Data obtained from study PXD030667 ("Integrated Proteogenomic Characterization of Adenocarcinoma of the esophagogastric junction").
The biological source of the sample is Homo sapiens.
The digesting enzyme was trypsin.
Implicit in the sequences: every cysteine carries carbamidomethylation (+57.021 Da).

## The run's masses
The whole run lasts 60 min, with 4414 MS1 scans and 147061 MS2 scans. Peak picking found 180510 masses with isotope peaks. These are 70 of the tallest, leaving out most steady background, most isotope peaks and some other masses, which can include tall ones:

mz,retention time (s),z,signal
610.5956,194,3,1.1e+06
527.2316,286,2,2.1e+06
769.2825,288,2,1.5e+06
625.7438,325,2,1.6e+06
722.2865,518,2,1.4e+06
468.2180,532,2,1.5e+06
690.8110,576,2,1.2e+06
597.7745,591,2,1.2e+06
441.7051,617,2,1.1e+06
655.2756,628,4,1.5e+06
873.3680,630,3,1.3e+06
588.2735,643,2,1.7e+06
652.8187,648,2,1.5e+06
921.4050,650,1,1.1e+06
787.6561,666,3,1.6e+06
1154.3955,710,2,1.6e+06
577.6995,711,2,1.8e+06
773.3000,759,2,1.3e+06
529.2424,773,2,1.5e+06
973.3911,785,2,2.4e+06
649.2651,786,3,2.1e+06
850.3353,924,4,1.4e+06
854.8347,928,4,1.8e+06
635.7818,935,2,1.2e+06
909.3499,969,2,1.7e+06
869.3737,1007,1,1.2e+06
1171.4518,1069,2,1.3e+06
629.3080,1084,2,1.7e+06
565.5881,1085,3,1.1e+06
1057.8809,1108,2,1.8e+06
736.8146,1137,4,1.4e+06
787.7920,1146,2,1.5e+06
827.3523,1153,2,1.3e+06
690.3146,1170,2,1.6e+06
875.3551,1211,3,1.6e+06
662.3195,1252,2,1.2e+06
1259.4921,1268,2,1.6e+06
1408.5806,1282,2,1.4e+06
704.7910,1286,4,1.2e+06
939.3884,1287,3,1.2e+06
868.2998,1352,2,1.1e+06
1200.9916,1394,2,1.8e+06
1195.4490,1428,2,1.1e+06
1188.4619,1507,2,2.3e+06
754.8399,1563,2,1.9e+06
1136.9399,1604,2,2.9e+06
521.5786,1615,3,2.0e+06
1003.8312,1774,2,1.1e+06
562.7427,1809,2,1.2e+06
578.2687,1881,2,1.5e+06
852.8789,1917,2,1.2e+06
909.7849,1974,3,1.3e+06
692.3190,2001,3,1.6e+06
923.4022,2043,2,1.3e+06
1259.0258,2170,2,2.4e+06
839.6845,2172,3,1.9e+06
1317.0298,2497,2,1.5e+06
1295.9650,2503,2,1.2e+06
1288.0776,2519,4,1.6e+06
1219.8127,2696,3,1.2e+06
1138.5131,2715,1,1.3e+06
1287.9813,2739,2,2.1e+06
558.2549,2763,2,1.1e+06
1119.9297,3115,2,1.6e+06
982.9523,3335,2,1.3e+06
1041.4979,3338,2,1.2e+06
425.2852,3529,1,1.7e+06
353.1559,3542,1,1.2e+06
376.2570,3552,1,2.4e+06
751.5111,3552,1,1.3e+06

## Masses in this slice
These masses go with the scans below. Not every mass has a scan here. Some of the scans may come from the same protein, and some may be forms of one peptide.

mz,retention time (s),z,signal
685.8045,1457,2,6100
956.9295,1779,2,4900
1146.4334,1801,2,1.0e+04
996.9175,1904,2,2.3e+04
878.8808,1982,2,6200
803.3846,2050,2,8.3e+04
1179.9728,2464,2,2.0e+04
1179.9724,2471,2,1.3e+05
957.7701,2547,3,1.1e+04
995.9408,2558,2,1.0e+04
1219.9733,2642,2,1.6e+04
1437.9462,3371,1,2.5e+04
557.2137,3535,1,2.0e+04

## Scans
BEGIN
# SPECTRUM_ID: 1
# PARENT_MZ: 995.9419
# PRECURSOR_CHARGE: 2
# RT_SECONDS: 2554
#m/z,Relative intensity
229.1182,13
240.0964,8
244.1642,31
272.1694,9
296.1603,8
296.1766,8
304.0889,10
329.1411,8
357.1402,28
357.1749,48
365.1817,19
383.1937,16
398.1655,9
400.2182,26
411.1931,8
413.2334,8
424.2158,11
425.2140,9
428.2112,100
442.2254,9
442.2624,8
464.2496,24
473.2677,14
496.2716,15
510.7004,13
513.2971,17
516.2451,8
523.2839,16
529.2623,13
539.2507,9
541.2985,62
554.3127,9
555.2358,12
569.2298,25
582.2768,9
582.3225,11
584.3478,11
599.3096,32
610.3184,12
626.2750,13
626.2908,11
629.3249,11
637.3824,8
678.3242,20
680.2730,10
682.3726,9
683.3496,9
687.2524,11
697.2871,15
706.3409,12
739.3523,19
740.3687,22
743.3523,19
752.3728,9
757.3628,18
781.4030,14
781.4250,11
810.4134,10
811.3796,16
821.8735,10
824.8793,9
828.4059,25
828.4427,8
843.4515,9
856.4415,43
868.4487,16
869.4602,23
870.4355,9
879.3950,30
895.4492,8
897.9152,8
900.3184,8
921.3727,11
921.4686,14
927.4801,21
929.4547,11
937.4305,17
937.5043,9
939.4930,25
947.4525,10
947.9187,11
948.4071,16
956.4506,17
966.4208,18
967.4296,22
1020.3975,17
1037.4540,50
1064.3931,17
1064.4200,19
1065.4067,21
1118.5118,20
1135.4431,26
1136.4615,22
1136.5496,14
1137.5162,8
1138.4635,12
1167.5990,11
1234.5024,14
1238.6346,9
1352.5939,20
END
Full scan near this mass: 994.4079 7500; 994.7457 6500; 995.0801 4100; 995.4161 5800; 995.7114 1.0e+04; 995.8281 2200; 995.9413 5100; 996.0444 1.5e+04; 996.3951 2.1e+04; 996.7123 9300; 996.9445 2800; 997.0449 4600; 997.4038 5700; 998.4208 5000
Ion assignments: 244.16 (y2); 569.23 (y5); 697.29 (y6); 1064.39 (y9); 1135.44 (y10); 1234.50 (y11); 229.12 (b2); 357.17 (b3); 428.21 (b4); 541.30 (b5); 757.36 (b7); 856.44 (b8); 927.48 (b9); 599.31 (y6-98); 680.27 (y6-17); 879.40 (y8-98); 966.42 (y9-98); 1037.45 (y10-98); 1136.55 (y11-98); 1352.59 (y13-98); 411.19 (b4-17); 523.28 (b5-18); 610.32 (b6-18); 739.35 (b7-18); 400.22 (a4); 513.30 (a5); 828.44 (a8); 329.14 (int. EQA); 442.23 (int. EQAL); 967.43 (y9-98 isotope)
Best candidate: VEQALSEVASS[+79.9663]LQSS[+79.9663]APK
Confidence in the match: 0.60
Alternatives: VEQALSEVASS[+79.9663]LQS[+79.9663]SAPK [0.20]; VEQALSEVAS[+79.9663]SLQSS[+79.9663]APK [0.10]

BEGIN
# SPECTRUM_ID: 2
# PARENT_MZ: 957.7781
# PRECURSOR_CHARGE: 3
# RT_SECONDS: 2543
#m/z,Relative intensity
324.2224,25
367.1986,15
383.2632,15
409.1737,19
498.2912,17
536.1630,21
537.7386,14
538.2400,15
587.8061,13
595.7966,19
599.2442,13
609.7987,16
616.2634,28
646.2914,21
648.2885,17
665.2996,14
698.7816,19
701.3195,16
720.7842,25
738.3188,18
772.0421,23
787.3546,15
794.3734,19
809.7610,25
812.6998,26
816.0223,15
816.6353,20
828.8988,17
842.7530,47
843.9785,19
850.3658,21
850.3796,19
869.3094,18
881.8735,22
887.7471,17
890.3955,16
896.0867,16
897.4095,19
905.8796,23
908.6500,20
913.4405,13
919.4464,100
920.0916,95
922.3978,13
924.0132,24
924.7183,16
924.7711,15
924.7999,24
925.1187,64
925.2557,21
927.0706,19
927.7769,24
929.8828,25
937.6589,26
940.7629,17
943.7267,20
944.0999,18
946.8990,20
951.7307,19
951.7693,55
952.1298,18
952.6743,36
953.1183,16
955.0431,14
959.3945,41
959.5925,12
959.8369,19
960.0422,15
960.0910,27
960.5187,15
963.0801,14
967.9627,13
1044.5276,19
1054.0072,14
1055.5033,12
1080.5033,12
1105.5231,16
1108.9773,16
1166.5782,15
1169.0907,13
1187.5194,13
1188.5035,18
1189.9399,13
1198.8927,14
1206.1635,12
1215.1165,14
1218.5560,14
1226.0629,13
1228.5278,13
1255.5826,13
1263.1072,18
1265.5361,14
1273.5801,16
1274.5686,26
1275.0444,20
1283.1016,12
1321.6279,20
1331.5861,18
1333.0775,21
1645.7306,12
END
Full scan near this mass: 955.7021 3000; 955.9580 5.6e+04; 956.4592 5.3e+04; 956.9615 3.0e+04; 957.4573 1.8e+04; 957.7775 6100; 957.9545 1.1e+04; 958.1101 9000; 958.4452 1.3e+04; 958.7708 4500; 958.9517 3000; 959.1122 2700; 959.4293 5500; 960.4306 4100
Ion assignments: 599.24 (y4); 1187.52 (y19^2); 1274.57 (y21^2); 324.22 (b3); 498.29 (b5); 1080.50 (b10); 794.37 (b14^2); 1265.54 (y21-18^2); 850.38 (b15-17^2); 925.12 (p-98^3); 951.77 (p-18^3)
Best candidate: LPISSSTS[+79.9663]NLHVDREQDVITCYEK
Confidence in the match: 0.20
Alternatives: LPISSSTSNLHVDREQDVIT[+79.9663]CYEK [0.15]; LPISSS[+79.9663]TSNLHVDREQDVITCYEK [0.10]; LPISSST[+79.9663]SNLHVDREQDVITCYEK [0.05]

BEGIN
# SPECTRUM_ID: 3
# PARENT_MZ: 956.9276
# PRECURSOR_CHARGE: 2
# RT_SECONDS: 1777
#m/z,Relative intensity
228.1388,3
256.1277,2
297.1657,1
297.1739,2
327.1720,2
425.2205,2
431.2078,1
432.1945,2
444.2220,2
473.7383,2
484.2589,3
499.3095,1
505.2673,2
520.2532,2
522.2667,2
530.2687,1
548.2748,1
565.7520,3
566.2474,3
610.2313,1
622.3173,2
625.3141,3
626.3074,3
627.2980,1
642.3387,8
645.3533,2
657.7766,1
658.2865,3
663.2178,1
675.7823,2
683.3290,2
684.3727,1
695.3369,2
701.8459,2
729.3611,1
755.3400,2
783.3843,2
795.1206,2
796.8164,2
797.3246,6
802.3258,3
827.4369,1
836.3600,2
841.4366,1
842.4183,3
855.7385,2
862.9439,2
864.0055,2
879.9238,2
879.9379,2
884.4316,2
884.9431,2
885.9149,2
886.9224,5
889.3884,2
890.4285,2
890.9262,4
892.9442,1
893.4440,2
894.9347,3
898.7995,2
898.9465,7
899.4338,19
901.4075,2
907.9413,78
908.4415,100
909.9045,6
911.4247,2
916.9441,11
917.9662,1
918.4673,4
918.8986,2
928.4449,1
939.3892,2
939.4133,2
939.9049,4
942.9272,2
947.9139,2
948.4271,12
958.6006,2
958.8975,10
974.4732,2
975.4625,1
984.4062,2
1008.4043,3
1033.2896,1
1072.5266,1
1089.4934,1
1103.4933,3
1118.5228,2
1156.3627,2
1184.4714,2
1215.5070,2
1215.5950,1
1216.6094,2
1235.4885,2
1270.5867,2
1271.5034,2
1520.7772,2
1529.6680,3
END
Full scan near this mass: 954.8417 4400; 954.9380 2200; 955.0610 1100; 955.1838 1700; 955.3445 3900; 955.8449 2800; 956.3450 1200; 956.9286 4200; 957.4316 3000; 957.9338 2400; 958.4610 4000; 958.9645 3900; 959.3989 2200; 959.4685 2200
Ion assignments: 642.34 (y5); 444.22 (y8^2); 974.47 (y9); 1103.49 (y10); 1216.61 (y11); 610.23 (b5); 939.39 (b8); 1271.50 (b12); 431.21 (y3-17); 625.31 (y5-17); 783.38 (y7-17); 297.17 (b3-98); 425.22 (b4-98); 928.44 (b9-98); 1008.40 (b9-18); 1270.59 (b13-98); 675.78 (b13-18^2); 907.94 (p-98^2); 947.91 (p-18^2); 948.43 (p-17^2); 256.13 (int. TGP); 908.44 (p-98^2 isotope)
Best candidate: RAS[+79.9663]QSSLESSTGPPCIR
Confidence in the match: 0.55
Alternatives: RASQSS[+79.9663]LESSTGPPCIR [0.30]; RASQS[+79.9663]SLESSTGPPCIR [0.15]

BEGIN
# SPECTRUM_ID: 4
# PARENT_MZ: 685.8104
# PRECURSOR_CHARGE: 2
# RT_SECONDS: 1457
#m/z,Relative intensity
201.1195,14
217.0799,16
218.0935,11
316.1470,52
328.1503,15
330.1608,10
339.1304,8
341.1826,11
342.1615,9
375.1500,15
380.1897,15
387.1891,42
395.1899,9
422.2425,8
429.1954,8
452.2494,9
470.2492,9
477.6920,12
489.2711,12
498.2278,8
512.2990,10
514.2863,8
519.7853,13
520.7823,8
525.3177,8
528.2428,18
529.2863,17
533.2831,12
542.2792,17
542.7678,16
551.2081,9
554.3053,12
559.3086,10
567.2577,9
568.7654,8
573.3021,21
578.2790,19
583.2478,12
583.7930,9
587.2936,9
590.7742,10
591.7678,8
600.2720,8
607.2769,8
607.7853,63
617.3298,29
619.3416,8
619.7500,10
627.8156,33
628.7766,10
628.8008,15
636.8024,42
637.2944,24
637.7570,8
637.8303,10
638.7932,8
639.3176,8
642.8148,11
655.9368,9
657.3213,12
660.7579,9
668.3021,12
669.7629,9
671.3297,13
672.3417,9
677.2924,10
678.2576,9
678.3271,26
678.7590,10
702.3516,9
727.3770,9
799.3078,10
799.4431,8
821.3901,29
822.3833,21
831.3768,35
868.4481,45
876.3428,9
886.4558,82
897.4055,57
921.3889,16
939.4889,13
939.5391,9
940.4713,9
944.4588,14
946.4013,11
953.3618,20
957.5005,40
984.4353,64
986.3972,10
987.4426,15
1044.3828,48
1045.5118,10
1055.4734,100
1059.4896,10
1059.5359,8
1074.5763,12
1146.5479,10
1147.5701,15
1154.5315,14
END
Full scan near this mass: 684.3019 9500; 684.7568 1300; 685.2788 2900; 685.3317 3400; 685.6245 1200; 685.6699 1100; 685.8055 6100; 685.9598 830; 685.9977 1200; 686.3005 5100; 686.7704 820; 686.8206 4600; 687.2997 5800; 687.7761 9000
Ion assignments: 489.27 (y5); 617.33 (y6); 897.41 (y8); 984.44 (y9); 1055.47 (y10); 528.24 (y10^2); 1154.53 (y11); 217.08 (b2); 316.15 (b3); 387.19 (b4); 799.44 (y8-98); 886.46 (y9-98); 957.50 (y10-98); 568.77 (y11-18^2); 677.29 (p-17^2)
Best candidate: SEVASS[+79.9663]LQSSAPK
Confidence in the match: 0.95
Alternatives: n/a

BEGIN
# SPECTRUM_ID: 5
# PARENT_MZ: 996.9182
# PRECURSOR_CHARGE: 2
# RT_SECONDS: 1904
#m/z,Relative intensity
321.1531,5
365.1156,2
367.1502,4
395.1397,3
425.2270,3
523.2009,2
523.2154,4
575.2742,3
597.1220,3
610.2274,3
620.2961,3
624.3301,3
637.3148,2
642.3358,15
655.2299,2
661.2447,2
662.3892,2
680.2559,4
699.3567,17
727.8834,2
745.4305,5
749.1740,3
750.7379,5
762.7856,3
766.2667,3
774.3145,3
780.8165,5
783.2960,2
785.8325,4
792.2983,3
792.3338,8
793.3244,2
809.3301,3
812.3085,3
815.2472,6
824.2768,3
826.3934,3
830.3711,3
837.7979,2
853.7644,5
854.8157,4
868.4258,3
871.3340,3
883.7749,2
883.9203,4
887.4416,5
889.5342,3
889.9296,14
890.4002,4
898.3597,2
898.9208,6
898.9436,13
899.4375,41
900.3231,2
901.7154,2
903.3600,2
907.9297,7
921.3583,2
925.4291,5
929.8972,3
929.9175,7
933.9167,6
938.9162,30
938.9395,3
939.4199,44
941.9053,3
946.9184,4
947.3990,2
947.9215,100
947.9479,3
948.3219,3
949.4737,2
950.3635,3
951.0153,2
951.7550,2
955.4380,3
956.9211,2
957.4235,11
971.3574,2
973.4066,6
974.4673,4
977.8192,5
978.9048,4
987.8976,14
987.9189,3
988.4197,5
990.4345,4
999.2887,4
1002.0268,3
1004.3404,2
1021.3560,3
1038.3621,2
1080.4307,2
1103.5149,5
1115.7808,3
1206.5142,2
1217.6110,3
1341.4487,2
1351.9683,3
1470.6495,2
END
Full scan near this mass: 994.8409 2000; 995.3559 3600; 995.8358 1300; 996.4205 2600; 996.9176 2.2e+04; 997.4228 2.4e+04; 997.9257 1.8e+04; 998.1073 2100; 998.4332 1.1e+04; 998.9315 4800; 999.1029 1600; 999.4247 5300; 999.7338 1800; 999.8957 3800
Ion assignments: 642.34 (y5); 699.36 (y6); 887.44 (y8); 974.47 (y9); 1103.51 (y10); 1470.65 (y13); 395.14 (b3); 523.20 (b4); 610.23 (b5); 957.42 (y9-17); 425.23 (b4-98); 792.33 (b7-98); 367.15 (a3); 947.92 (p-98^2); 987.92 (p-18^2); 988.42 (p-17^2)
Best candidate: RAS[+79.9663]QSS[+79.9663]LESSTGPPCIR
Confidence in the match: 0.80
Alternatives: RAS[+79.9663]QS[+79.9663]SLESSTGPPCIR [0.15]

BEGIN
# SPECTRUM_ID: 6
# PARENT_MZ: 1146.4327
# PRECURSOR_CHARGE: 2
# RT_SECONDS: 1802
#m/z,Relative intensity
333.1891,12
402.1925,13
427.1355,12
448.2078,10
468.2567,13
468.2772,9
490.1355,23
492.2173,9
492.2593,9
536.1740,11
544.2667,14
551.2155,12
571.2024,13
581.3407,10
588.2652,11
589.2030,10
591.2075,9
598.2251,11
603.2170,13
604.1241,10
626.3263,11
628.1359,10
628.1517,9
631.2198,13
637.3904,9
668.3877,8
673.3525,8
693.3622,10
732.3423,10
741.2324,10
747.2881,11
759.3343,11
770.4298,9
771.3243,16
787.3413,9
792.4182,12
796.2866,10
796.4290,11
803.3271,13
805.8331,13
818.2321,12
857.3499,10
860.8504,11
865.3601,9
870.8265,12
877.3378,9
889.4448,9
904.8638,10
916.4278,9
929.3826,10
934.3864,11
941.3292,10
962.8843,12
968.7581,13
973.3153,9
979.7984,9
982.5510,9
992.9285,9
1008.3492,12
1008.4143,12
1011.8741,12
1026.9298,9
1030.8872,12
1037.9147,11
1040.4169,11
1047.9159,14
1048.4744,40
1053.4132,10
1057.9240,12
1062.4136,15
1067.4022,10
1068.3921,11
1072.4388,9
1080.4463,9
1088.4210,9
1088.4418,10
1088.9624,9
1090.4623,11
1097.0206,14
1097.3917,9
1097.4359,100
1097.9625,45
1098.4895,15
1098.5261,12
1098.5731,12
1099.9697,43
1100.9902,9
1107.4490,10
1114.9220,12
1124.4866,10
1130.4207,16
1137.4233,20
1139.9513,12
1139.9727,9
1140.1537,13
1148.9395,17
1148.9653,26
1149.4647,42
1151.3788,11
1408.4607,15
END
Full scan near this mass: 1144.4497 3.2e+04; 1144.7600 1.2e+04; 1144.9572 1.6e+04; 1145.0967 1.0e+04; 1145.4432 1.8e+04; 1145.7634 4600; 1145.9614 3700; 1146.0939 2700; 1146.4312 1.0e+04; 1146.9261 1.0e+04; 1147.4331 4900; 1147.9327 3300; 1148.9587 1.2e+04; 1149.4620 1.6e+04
Ion assignments: 333.19 (y3); 448.21 (y4); 759.33 (y7); 1068.39 (y19^2); 589.20 (b6); 857.35 (y8-17); 1072.44 (y10-98); 803.33 (y15-98^2); 860.85 (y16-98^2); 1047.92 (y20-98^2); 571.20 (b6-18); 771.32 (b8-18); 1097.44 (p-98^2); 1137.42 (p-18^2)
Best candidate: VGDDSDLSEGFES[+79.9663]DSSHDSAR
Confidence in the match: 0.75
Alternatives: VGDDSDLS[+79.9663]EGFESDSSHDSAR [0.05]; VGDDSDLSEGFESDS[+79.9663]SHDSAR [0.05]

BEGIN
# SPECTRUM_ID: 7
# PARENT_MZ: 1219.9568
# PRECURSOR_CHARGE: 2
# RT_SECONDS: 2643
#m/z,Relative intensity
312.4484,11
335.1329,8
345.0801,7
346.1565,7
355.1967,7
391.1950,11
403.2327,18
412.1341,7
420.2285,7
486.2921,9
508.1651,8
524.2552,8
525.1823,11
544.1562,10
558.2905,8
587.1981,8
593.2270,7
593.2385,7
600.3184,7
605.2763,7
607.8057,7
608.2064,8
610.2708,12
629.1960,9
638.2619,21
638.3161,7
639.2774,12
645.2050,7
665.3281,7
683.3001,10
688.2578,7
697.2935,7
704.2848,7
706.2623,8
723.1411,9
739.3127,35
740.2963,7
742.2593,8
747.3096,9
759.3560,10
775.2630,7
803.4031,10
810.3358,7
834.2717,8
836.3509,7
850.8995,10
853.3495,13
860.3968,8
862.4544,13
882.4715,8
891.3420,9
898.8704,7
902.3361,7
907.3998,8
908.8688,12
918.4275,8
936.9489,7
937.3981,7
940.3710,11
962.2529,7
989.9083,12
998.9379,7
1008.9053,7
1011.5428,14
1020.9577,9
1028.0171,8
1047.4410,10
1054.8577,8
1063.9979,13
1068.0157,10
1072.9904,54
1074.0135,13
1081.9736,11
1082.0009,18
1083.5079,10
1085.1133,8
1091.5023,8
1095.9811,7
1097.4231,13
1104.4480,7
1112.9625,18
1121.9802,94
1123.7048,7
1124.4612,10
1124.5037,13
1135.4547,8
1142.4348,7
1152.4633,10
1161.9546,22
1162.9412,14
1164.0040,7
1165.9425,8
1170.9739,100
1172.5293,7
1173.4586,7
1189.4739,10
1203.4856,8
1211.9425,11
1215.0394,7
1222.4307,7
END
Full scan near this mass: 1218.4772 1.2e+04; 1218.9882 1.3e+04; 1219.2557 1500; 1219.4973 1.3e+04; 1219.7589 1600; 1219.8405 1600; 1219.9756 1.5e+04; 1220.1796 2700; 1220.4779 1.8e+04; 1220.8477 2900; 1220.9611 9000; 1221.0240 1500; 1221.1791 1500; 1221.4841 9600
Ion assignments: 403.23 (y3); 683.30 (y5); 525.18 (b4); 638.26 (b5); 739.31 (b6); 853.35 (b7); 1152.46 (b10); 1189.47 (y10-98); 908.87 (y16-98^2); 1047.44 (y18-98^2); 1135.45 (b10-17); 610.27 (a5); 1170.97 (p-98^2)
Best candidate: SCYNLTNPSDS[+79.9663]GRGS[+79.9663]S[+79.9663]LLDR
Confidence in the match: 0.50
Alternatives: n/a

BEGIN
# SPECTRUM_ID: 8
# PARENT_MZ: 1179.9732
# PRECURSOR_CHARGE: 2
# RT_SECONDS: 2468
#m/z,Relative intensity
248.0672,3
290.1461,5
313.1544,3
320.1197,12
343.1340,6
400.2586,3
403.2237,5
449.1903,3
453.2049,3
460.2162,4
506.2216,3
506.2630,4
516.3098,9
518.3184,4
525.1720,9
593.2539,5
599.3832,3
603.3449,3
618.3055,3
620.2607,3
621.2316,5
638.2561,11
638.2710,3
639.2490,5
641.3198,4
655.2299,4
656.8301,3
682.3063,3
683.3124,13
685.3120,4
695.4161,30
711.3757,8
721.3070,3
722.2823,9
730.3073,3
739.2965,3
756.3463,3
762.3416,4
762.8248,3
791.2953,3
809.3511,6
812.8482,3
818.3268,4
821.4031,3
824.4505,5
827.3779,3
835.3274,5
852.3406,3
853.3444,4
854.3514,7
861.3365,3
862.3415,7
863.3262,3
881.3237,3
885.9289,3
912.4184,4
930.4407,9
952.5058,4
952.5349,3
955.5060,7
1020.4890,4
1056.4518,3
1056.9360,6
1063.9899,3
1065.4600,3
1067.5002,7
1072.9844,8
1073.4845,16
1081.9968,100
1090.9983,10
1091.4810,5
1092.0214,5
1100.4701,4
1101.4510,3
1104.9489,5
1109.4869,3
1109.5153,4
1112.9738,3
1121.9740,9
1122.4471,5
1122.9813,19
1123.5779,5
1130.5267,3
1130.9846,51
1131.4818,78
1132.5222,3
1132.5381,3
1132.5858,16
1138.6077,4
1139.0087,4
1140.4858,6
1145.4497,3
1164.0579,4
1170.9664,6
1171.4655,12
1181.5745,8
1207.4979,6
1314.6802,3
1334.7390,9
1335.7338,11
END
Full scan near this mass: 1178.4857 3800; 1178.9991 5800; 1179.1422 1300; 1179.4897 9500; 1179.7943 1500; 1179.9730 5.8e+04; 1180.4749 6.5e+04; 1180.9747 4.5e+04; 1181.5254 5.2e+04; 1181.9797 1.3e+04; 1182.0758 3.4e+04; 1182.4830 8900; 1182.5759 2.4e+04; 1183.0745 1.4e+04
Ion assignments: 290.15 (y2); 403.22 (y3); 516.31 (y4); 683.31 (y5); 1207.50 (y10); 861.34 (y15^2); 1056.45 (y18^2); 248.07 (b2); 525.17 (b4); 638.26 (b5); 739.30 (b6); 853.34 (b7); 809.35 (y7-98); 1109.52 (y10-98); 852.34 (y15-18^2); 620.26 (b5-18); 621.23 (b5-17); 721.31 (b6-18); 722.28 (b6-17); 835.33 (b7-18); 1130.98 (p-98^2); 1170.97 (p-18^2); 1171.47 (p-17^2); 1131.48 (p-98^2 isotope)
Best candidate: SCYNLTNPSDSGRGS[+79.9663]S[+79.9663]LLDR
Confidence in the match: 0.45
Alternatives: SCYNLTNPSDS[+79.9663]GRGS[+79.9663]SLLDR [0.20]; SCYNLTNPS[+79.9663]DSGRGS[+79.9663]SLLDR [0.15]; SCYNLTNPSDS[+79.9663]GRGSS[+79.9663]LLDR [0.05]

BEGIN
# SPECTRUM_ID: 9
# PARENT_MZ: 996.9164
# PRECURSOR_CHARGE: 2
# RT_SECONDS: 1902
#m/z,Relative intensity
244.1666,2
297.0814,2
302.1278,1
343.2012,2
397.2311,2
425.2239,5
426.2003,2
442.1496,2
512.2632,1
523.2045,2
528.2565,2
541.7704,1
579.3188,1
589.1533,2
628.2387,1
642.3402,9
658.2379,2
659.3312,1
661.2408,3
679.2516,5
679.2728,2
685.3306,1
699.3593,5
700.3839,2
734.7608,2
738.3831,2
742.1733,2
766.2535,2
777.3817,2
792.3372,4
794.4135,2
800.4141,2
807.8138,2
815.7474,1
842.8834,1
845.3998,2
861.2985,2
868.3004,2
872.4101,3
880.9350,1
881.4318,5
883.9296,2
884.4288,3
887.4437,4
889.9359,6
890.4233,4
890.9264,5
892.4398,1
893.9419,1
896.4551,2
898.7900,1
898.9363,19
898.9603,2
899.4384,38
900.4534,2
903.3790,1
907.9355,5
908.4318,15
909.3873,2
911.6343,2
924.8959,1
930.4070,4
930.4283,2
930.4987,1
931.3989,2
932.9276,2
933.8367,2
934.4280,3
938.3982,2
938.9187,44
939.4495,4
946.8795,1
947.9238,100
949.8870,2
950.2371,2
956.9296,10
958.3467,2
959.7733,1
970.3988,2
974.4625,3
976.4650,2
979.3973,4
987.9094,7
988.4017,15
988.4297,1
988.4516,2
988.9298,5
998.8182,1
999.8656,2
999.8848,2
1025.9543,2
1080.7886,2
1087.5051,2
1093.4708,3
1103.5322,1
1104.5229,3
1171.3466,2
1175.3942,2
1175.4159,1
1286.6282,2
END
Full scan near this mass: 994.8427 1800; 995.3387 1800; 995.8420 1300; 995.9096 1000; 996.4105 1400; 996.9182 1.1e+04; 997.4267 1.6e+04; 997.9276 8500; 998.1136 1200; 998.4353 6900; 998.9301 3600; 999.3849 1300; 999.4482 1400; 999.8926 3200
Ion assignments: 642.34 (y5); 699.36 (y6); 800.41 (y7); 887.44 (y8); 974.46 (y9); 1103.53 (y10); 523.20 (b4); 528.26 (y4-17); 425.22 (b4-98); 512.26 (b5-98); 679.25 (b6-98); 792.34 (b7-98); 1175.42 (b10-18); 947.92 (p-98^2); 987.91 (p-18^2); 988.40 (p-17^2)
Best candidate: RAS[+79.9663]QSS[+79.9663]LESSTGPPCIR
Confidence in the match: 0.80
Alternatives: RAS[+79.9663]QS[+79.9663]SLESSTGPPCIR [0.10]; RASQS[+79.9663]S[+79.9663]LESSTGPPCIR [0.05]

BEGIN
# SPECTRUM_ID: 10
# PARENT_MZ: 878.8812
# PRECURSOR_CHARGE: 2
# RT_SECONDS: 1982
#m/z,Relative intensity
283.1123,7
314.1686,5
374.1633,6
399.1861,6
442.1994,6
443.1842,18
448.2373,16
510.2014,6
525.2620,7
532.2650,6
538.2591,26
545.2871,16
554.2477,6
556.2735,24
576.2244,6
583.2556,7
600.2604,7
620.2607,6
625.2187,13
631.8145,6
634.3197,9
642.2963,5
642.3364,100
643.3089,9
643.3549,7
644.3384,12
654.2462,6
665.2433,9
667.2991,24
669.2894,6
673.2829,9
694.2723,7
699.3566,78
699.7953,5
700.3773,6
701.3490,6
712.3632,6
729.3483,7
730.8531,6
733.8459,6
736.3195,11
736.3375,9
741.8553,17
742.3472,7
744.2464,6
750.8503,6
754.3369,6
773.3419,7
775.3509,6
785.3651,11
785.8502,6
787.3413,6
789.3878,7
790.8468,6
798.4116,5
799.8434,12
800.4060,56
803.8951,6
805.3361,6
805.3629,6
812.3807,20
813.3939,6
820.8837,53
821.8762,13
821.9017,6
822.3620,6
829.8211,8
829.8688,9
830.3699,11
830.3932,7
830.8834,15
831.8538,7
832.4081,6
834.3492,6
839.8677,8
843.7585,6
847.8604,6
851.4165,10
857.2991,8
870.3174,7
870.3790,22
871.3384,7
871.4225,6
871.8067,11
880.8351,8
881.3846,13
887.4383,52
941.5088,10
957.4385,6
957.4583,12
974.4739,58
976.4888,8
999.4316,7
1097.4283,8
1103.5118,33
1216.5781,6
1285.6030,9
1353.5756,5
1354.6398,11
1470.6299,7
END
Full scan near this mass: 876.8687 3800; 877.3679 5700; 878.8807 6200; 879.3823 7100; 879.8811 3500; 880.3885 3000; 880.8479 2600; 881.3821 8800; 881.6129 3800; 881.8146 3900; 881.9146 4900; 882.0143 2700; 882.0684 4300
Ion assignments: 448.24 (y3); 545.29 (y4); 642.34 (y5); 699.36 (y6); 800.41 (y7); 887.44 (y8); 974.47 (y9); 1103.51 (y10); 1216.58 (y11); 1470.63 (y13); 799.84 (y14^2); 374.16 (b4); 654.25 (b6); 870.32 (b8); 957.44 (y9-17); 1285.60 (y12-98); 643.31 (y12-98^2); 750.85 (y14-98^2); 790.85 (y14-18^2); 834.35 (y15-18^2); 443.18 (b5-98); 556.27 (b6-98); 1097.43 (b11-18); 870.38 (p-17^2)
Best candidate: ASQSS[+79.9663]LESSTGPPCIR
Confidence in the match: 0.95
Alternatives: n/a

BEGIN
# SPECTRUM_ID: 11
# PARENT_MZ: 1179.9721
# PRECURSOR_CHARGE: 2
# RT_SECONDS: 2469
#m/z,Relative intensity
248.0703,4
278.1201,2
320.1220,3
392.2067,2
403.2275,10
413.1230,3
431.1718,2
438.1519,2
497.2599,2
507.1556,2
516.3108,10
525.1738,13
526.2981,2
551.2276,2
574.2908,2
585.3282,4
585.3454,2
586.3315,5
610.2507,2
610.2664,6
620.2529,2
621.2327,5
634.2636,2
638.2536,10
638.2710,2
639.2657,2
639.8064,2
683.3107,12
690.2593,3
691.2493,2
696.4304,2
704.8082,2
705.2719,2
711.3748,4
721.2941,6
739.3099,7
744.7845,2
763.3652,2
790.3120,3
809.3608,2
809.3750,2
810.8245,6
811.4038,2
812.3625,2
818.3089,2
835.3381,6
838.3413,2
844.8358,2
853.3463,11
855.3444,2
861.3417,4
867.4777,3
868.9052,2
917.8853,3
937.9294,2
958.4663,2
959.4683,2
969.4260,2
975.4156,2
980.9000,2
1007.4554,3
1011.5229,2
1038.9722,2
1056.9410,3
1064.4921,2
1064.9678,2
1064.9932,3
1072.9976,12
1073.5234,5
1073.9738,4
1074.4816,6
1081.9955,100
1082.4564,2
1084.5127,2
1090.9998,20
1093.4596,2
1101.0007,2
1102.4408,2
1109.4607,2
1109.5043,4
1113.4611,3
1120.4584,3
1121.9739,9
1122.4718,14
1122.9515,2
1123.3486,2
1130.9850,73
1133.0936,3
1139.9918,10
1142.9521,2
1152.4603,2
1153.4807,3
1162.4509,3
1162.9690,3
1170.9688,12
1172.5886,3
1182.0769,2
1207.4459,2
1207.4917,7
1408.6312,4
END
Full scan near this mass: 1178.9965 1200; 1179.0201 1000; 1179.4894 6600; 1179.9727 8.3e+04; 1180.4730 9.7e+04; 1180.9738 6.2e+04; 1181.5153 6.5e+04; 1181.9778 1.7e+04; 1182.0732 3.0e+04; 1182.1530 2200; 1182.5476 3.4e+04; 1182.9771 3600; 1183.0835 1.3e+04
Ion assignments: 403.23 (y3); 516.31 (y4); 683.31 (y5); 1120.46 (y9); 1207.49 (y10); 705.27 (y12^2); 810.82 (y14^2); 861.34 (y15^2); 917.89 (y16^2); 248.07 (b2); 525.17 (b4); 638.25 (b5); 739.31 (b6); 853.35 (b7); 1152.46 (b10); 585.33 (y5-98); 809.36 (y7-98); 1102.44 (y9-18); 1109.50 (y10-98); 1408.63 (y13-98); 704.81 (y13-98^2); 744.78 (y13-18^2); 812.36 (y15-98^2); 868.91 (y16-98^2); 1007.46 (y18-98^2); 507.16 (b4-18); 620.25 (b5-18); 621.23 (b5-17); 721.29 (b6-18); 835.34 (b7-18); 610.27 (a5); 1130.99 (p-98^2); 1170.97 (p-18^2); 551.23 (int. CYNL)
Best candidate: SCYNLTNPSDSGRGS[+79.9663]S[+79.9663]LLDR
Confidence in the match: 0.75
Alternatives: SCYNLTNPSDS[+79.9663]GRGSS[+79.9663]LLDR [0.20]

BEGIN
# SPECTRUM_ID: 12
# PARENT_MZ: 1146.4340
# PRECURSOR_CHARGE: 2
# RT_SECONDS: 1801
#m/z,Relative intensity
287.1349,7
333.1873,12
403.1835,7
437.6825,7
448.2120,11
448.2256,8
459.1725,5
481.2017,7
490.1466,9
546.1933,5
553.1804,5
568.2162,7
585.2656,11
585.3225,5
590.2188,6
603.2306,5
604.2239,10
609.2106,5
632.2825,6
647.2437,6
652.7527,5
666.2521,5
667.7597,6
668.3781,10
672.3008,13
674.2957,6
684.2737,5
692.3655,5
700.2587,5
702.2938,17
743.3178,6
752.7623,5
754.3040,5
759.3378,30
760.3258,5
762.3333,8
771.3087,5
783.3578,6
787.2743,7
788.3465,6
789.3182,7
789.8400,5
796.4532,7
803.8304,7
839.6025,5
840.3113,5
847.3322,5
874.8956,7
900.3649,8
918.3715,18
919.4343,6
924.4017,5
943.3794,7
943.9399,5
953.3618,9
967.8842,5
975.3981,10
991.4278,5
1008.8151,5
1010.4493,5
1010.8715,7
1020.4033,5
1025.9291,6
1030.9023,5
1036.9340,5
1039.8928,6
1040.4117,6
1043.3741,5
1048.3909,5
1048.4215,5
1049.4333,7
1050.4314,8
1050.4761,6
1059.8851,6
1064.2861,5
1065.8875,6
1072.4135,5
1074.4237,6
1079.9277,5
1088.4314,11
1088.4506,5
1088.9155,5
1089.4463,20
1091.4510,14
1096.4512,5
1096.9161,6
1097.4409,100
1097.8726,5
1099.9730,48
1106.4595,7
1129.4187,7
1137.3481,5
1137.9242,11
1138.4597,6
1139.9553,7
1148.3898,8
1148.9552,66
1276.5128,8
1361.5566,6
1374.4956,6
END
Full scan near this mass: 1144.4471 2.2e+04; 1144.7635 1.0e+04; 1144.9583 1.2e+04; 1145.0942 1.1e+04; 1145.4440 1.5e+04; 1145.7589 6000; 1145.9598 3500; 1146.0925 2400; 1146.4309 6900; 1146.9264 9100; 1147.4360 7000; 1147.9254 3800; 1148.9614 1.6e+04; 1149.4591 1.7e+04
Ion assignments: 333.19 (y3); 448.21 (y4); 585.27 (y5); 672.30 (y6); 759.34 (y7); 1374.50 (y12); 953.36 (y17^2); 1010.87 (y18^2); 1096.92 (y20^2); 702.29 (b7); 789.32 (b8); 918.37 (b9); 975.40 (b10); 943.38 (y9-98); 1072.41 (y10-98); 1276.51 (y12-98); 787.27 (y14-17^2); 1059.89 (y19-17^2); 684.27 (b7-18); 771.31 (b8-18); 900.36 (b9-18); 674.30 (a7); 1097.44 (p-98^2); 1137.92 (p-17^2); 403.18 (int. SDLS)
Best candidate: VGDDSDLSEGFES[+79.9663]DSSHDSAR
Confidence in the match: 0.98
Alternatives: n/a

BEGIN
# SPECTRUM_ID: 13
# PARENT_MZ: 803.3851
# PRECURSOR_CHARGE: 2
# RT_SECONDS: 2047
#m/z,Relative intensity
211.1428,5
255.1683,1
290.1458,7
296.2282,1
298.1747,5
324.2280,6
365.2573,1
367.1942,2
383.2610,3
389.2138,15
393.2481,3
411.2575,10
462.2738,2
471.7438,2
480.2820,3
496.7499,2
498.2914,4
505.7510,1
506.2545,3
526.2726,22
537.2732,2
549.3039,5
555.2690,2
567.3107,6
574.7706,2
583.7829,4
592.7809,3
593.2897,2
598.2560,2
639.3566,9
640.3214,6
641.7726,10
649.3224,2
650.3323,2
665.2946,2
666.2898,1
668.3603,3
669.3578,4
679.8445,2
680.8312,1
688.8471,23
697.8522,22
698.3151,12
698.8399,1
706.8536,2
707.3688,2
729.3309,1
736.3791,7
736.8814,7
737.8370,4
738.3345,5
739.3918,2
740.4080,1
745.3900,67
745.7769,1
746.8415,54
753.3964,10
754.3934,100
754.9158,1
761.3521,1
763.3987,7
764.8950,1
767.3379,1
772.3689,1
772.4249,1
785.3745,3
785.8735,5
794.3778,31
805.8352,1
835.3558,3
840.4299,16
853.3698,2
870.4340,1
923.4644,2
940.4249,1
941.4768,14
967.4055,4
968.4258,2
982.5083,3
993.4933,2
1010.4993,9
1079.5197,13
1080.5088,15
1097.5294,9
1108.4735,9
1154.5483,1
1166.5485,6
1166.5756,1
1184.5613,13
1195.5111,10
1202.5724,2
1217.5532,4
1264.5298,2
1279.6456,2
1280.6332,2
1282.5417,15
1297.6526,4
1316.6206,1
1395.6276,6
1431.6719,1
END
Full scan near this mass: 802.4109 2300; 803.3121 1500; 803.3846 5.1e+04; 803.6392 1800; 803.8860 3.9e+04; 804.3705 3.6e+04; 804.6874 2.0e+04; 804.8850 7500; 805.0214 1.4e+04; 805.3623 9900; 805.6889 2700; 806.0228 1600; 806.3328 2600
Ion assignments: 290.15 (y2); 389.21 (y3); 526.27 (y4); 639.36 (y5); 753.40 (y6); 840.43 (y7); 941.48 (y8); 1108.47 (y9); 1195.51 (y10); 598.26 (y10^2); 1282.54 (y11); 641.77 (y11^2); 1395.63 (y12); 698.32 (y12^2); 746.84 (y13^2); 211.14 (b2); 324.23 (b3); 411.26 (b4); 498.29 (b5); 665.29 (b6); 853.37 (b8); 967.41 (b9); 1217.55 (b11); 1316.62 (b12); 736.38 (y6-17); 923.46 (y8-18); 1010.50 (y9-98); 505.75 (y9-98^2); 1097.53 (y10-98); 1184.56 (y11-98); 1264.53 (y11-18); 592.78 (y11-98^2); 1297.65 (y12-98); 649.32 (y12-98^2); 697.85 (y13-98^2); 737.84 (y13-18^2); 738.33 (y13-17^2); 393.25 (b4-18); 480.28 (b5-18); 567.31 (b6-98); 668.36 (b7-98); 835.36 (b8-18); 982.51 (b10-98); 754.39 (p-98^2); 794.38 (p-18^2); 298.17 (int. PIS)
Best candidate: LPISSS[+79.9663]TSNLHVDR
Confidence in the match: 0.99
Alternatives: n/a

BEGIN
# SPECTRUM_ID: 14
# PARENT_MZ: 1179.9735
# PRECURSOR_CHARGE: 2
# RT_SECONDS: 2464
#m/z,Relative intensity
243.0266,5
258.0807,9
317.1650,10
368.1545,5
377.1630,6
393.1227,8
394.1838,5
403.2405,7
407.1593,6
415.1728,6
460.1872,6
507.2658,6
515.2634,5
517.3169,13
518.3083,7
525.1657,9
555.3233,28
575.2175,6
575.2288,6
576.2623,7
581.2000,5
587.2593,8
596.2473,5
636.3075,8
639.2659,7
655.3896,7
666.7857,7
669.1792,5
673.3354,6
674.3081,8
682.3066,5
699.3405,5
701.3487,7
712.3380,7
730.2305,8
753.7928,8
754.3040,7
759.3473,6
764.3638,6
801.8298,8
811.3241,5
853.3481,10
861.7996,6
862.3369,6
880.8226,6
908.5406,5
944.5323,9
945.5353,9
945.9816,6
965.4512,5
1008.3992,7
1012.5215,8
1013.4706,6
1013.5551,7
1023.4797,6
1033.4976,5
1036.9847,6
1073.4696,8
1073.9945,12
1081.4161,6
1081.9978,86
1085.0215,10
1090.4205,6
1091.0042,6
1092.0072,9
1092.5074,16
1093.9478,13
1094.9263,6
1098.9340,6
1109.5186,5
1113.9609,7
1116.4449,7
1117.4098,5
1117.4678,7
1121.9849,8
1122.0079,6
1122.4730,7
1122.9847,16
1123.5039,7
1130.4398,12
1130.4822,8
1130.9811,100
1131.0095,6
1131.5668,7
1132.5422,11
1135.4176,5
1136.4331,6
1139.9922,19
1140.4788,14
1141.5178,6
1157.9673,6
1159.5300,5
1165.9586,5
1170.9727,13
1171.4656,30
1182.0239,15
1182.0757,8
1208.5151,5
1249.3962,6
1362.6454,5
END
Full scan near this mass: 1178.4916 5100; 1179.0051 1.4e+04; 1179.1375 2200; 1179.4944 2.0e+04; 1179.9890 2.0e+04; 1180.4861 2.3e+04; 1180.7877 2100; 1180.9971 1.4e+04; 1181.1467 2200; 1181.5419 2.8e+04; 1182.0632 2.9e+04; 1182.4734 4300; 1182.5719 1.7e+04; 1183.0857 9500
Ion assignments: 753.79 (y13^2); 525.17 (b4); 853.35 (b7); 965.45 (y8-98); 1109.52 (y10-98); 801.83 (y14-18^2); 393.12 (b3-18); 1135.42 (b10-17); 1130.98 (p-98^2); 1170.97 (p-18^2); 1171.47 (p-17^2)
Best candidate: SCYNLTNPSDSGRGS[+79.9663]S[+79.9663]LLDR
Confidence in the match: 0.20
Alternatives: SCYNLTNPSDS[+79.9663]GRGSS[+79.9663]LLDR [0.10]; SCYNLTNPSDS[+79.9663]GRGS[+79.9663]SLLDR [0.10]

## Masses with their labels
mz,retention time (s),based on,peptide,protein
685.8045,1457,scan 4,SEVASS[+79.9663]LQSSAPK,TTC7B
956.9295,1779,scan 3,RAS[+79.9663]QSSLESSTGPPCIR (site uncertain),RIMS1
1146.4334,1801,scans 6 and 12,VGDDSDLSEGFES[+79.9663]DSSHDSAR,SMG5
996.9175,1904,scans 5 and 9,RAS[+79.9663]QSS[+79.9663]LESSTGPPCIR (site uncertain),RIMS1
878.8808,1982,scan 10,ASQSS[+79.9663]LESSTGPPCIR,RIMS1
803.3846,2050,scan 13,LPISSS[+79.9663]TSNLHVDR,TTC7B
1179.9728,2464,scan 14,SCYNLTNPSDSGRGS[+79.9663]S[+79.9663]LLDR (only a guess),"TTC7B, if the peptide is right"
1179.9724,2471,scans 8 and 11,SCYNLTNPSDSGRGS[+79.9663]S[+79.9663]LLDR (site uncertain),TTC7B
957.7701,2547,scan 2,LPISSSTS[+79.9663]NLHVDREQDVITCYEK (only a guess),"TTC7B, if the peptide is right"
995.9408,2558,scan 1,VEQALSEVASS[+79.9663]LQSS[+79.9663]APK (site uncertain),TTC7B
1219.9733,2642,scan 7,SCYNLTNPSDS[+79.9663]GRGS[+79.9663]S[+79.9663]LLDR (only a guess),"TTC7B, if the peptide is right"
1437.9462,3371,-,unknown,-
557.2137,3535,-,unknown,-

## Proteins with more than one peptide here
- Scans 1, 4, 8, 11 and 13: 4 peptides of Tetratricopeptide repeat protein 7B (TTC7B, Q86TV6). These scans cover residues 155-168, 615-634 and 668-685 of its 843 residues. Scans 2, 7 and 14 may belong here too.
- Scans 3, 5, 9 and 10: 2 peptides of Regulating synaptic membrane exocytosis protein 1 (RIMS1, Q86UR5). These scans cover residues 1675-1691 of its 1692 residues.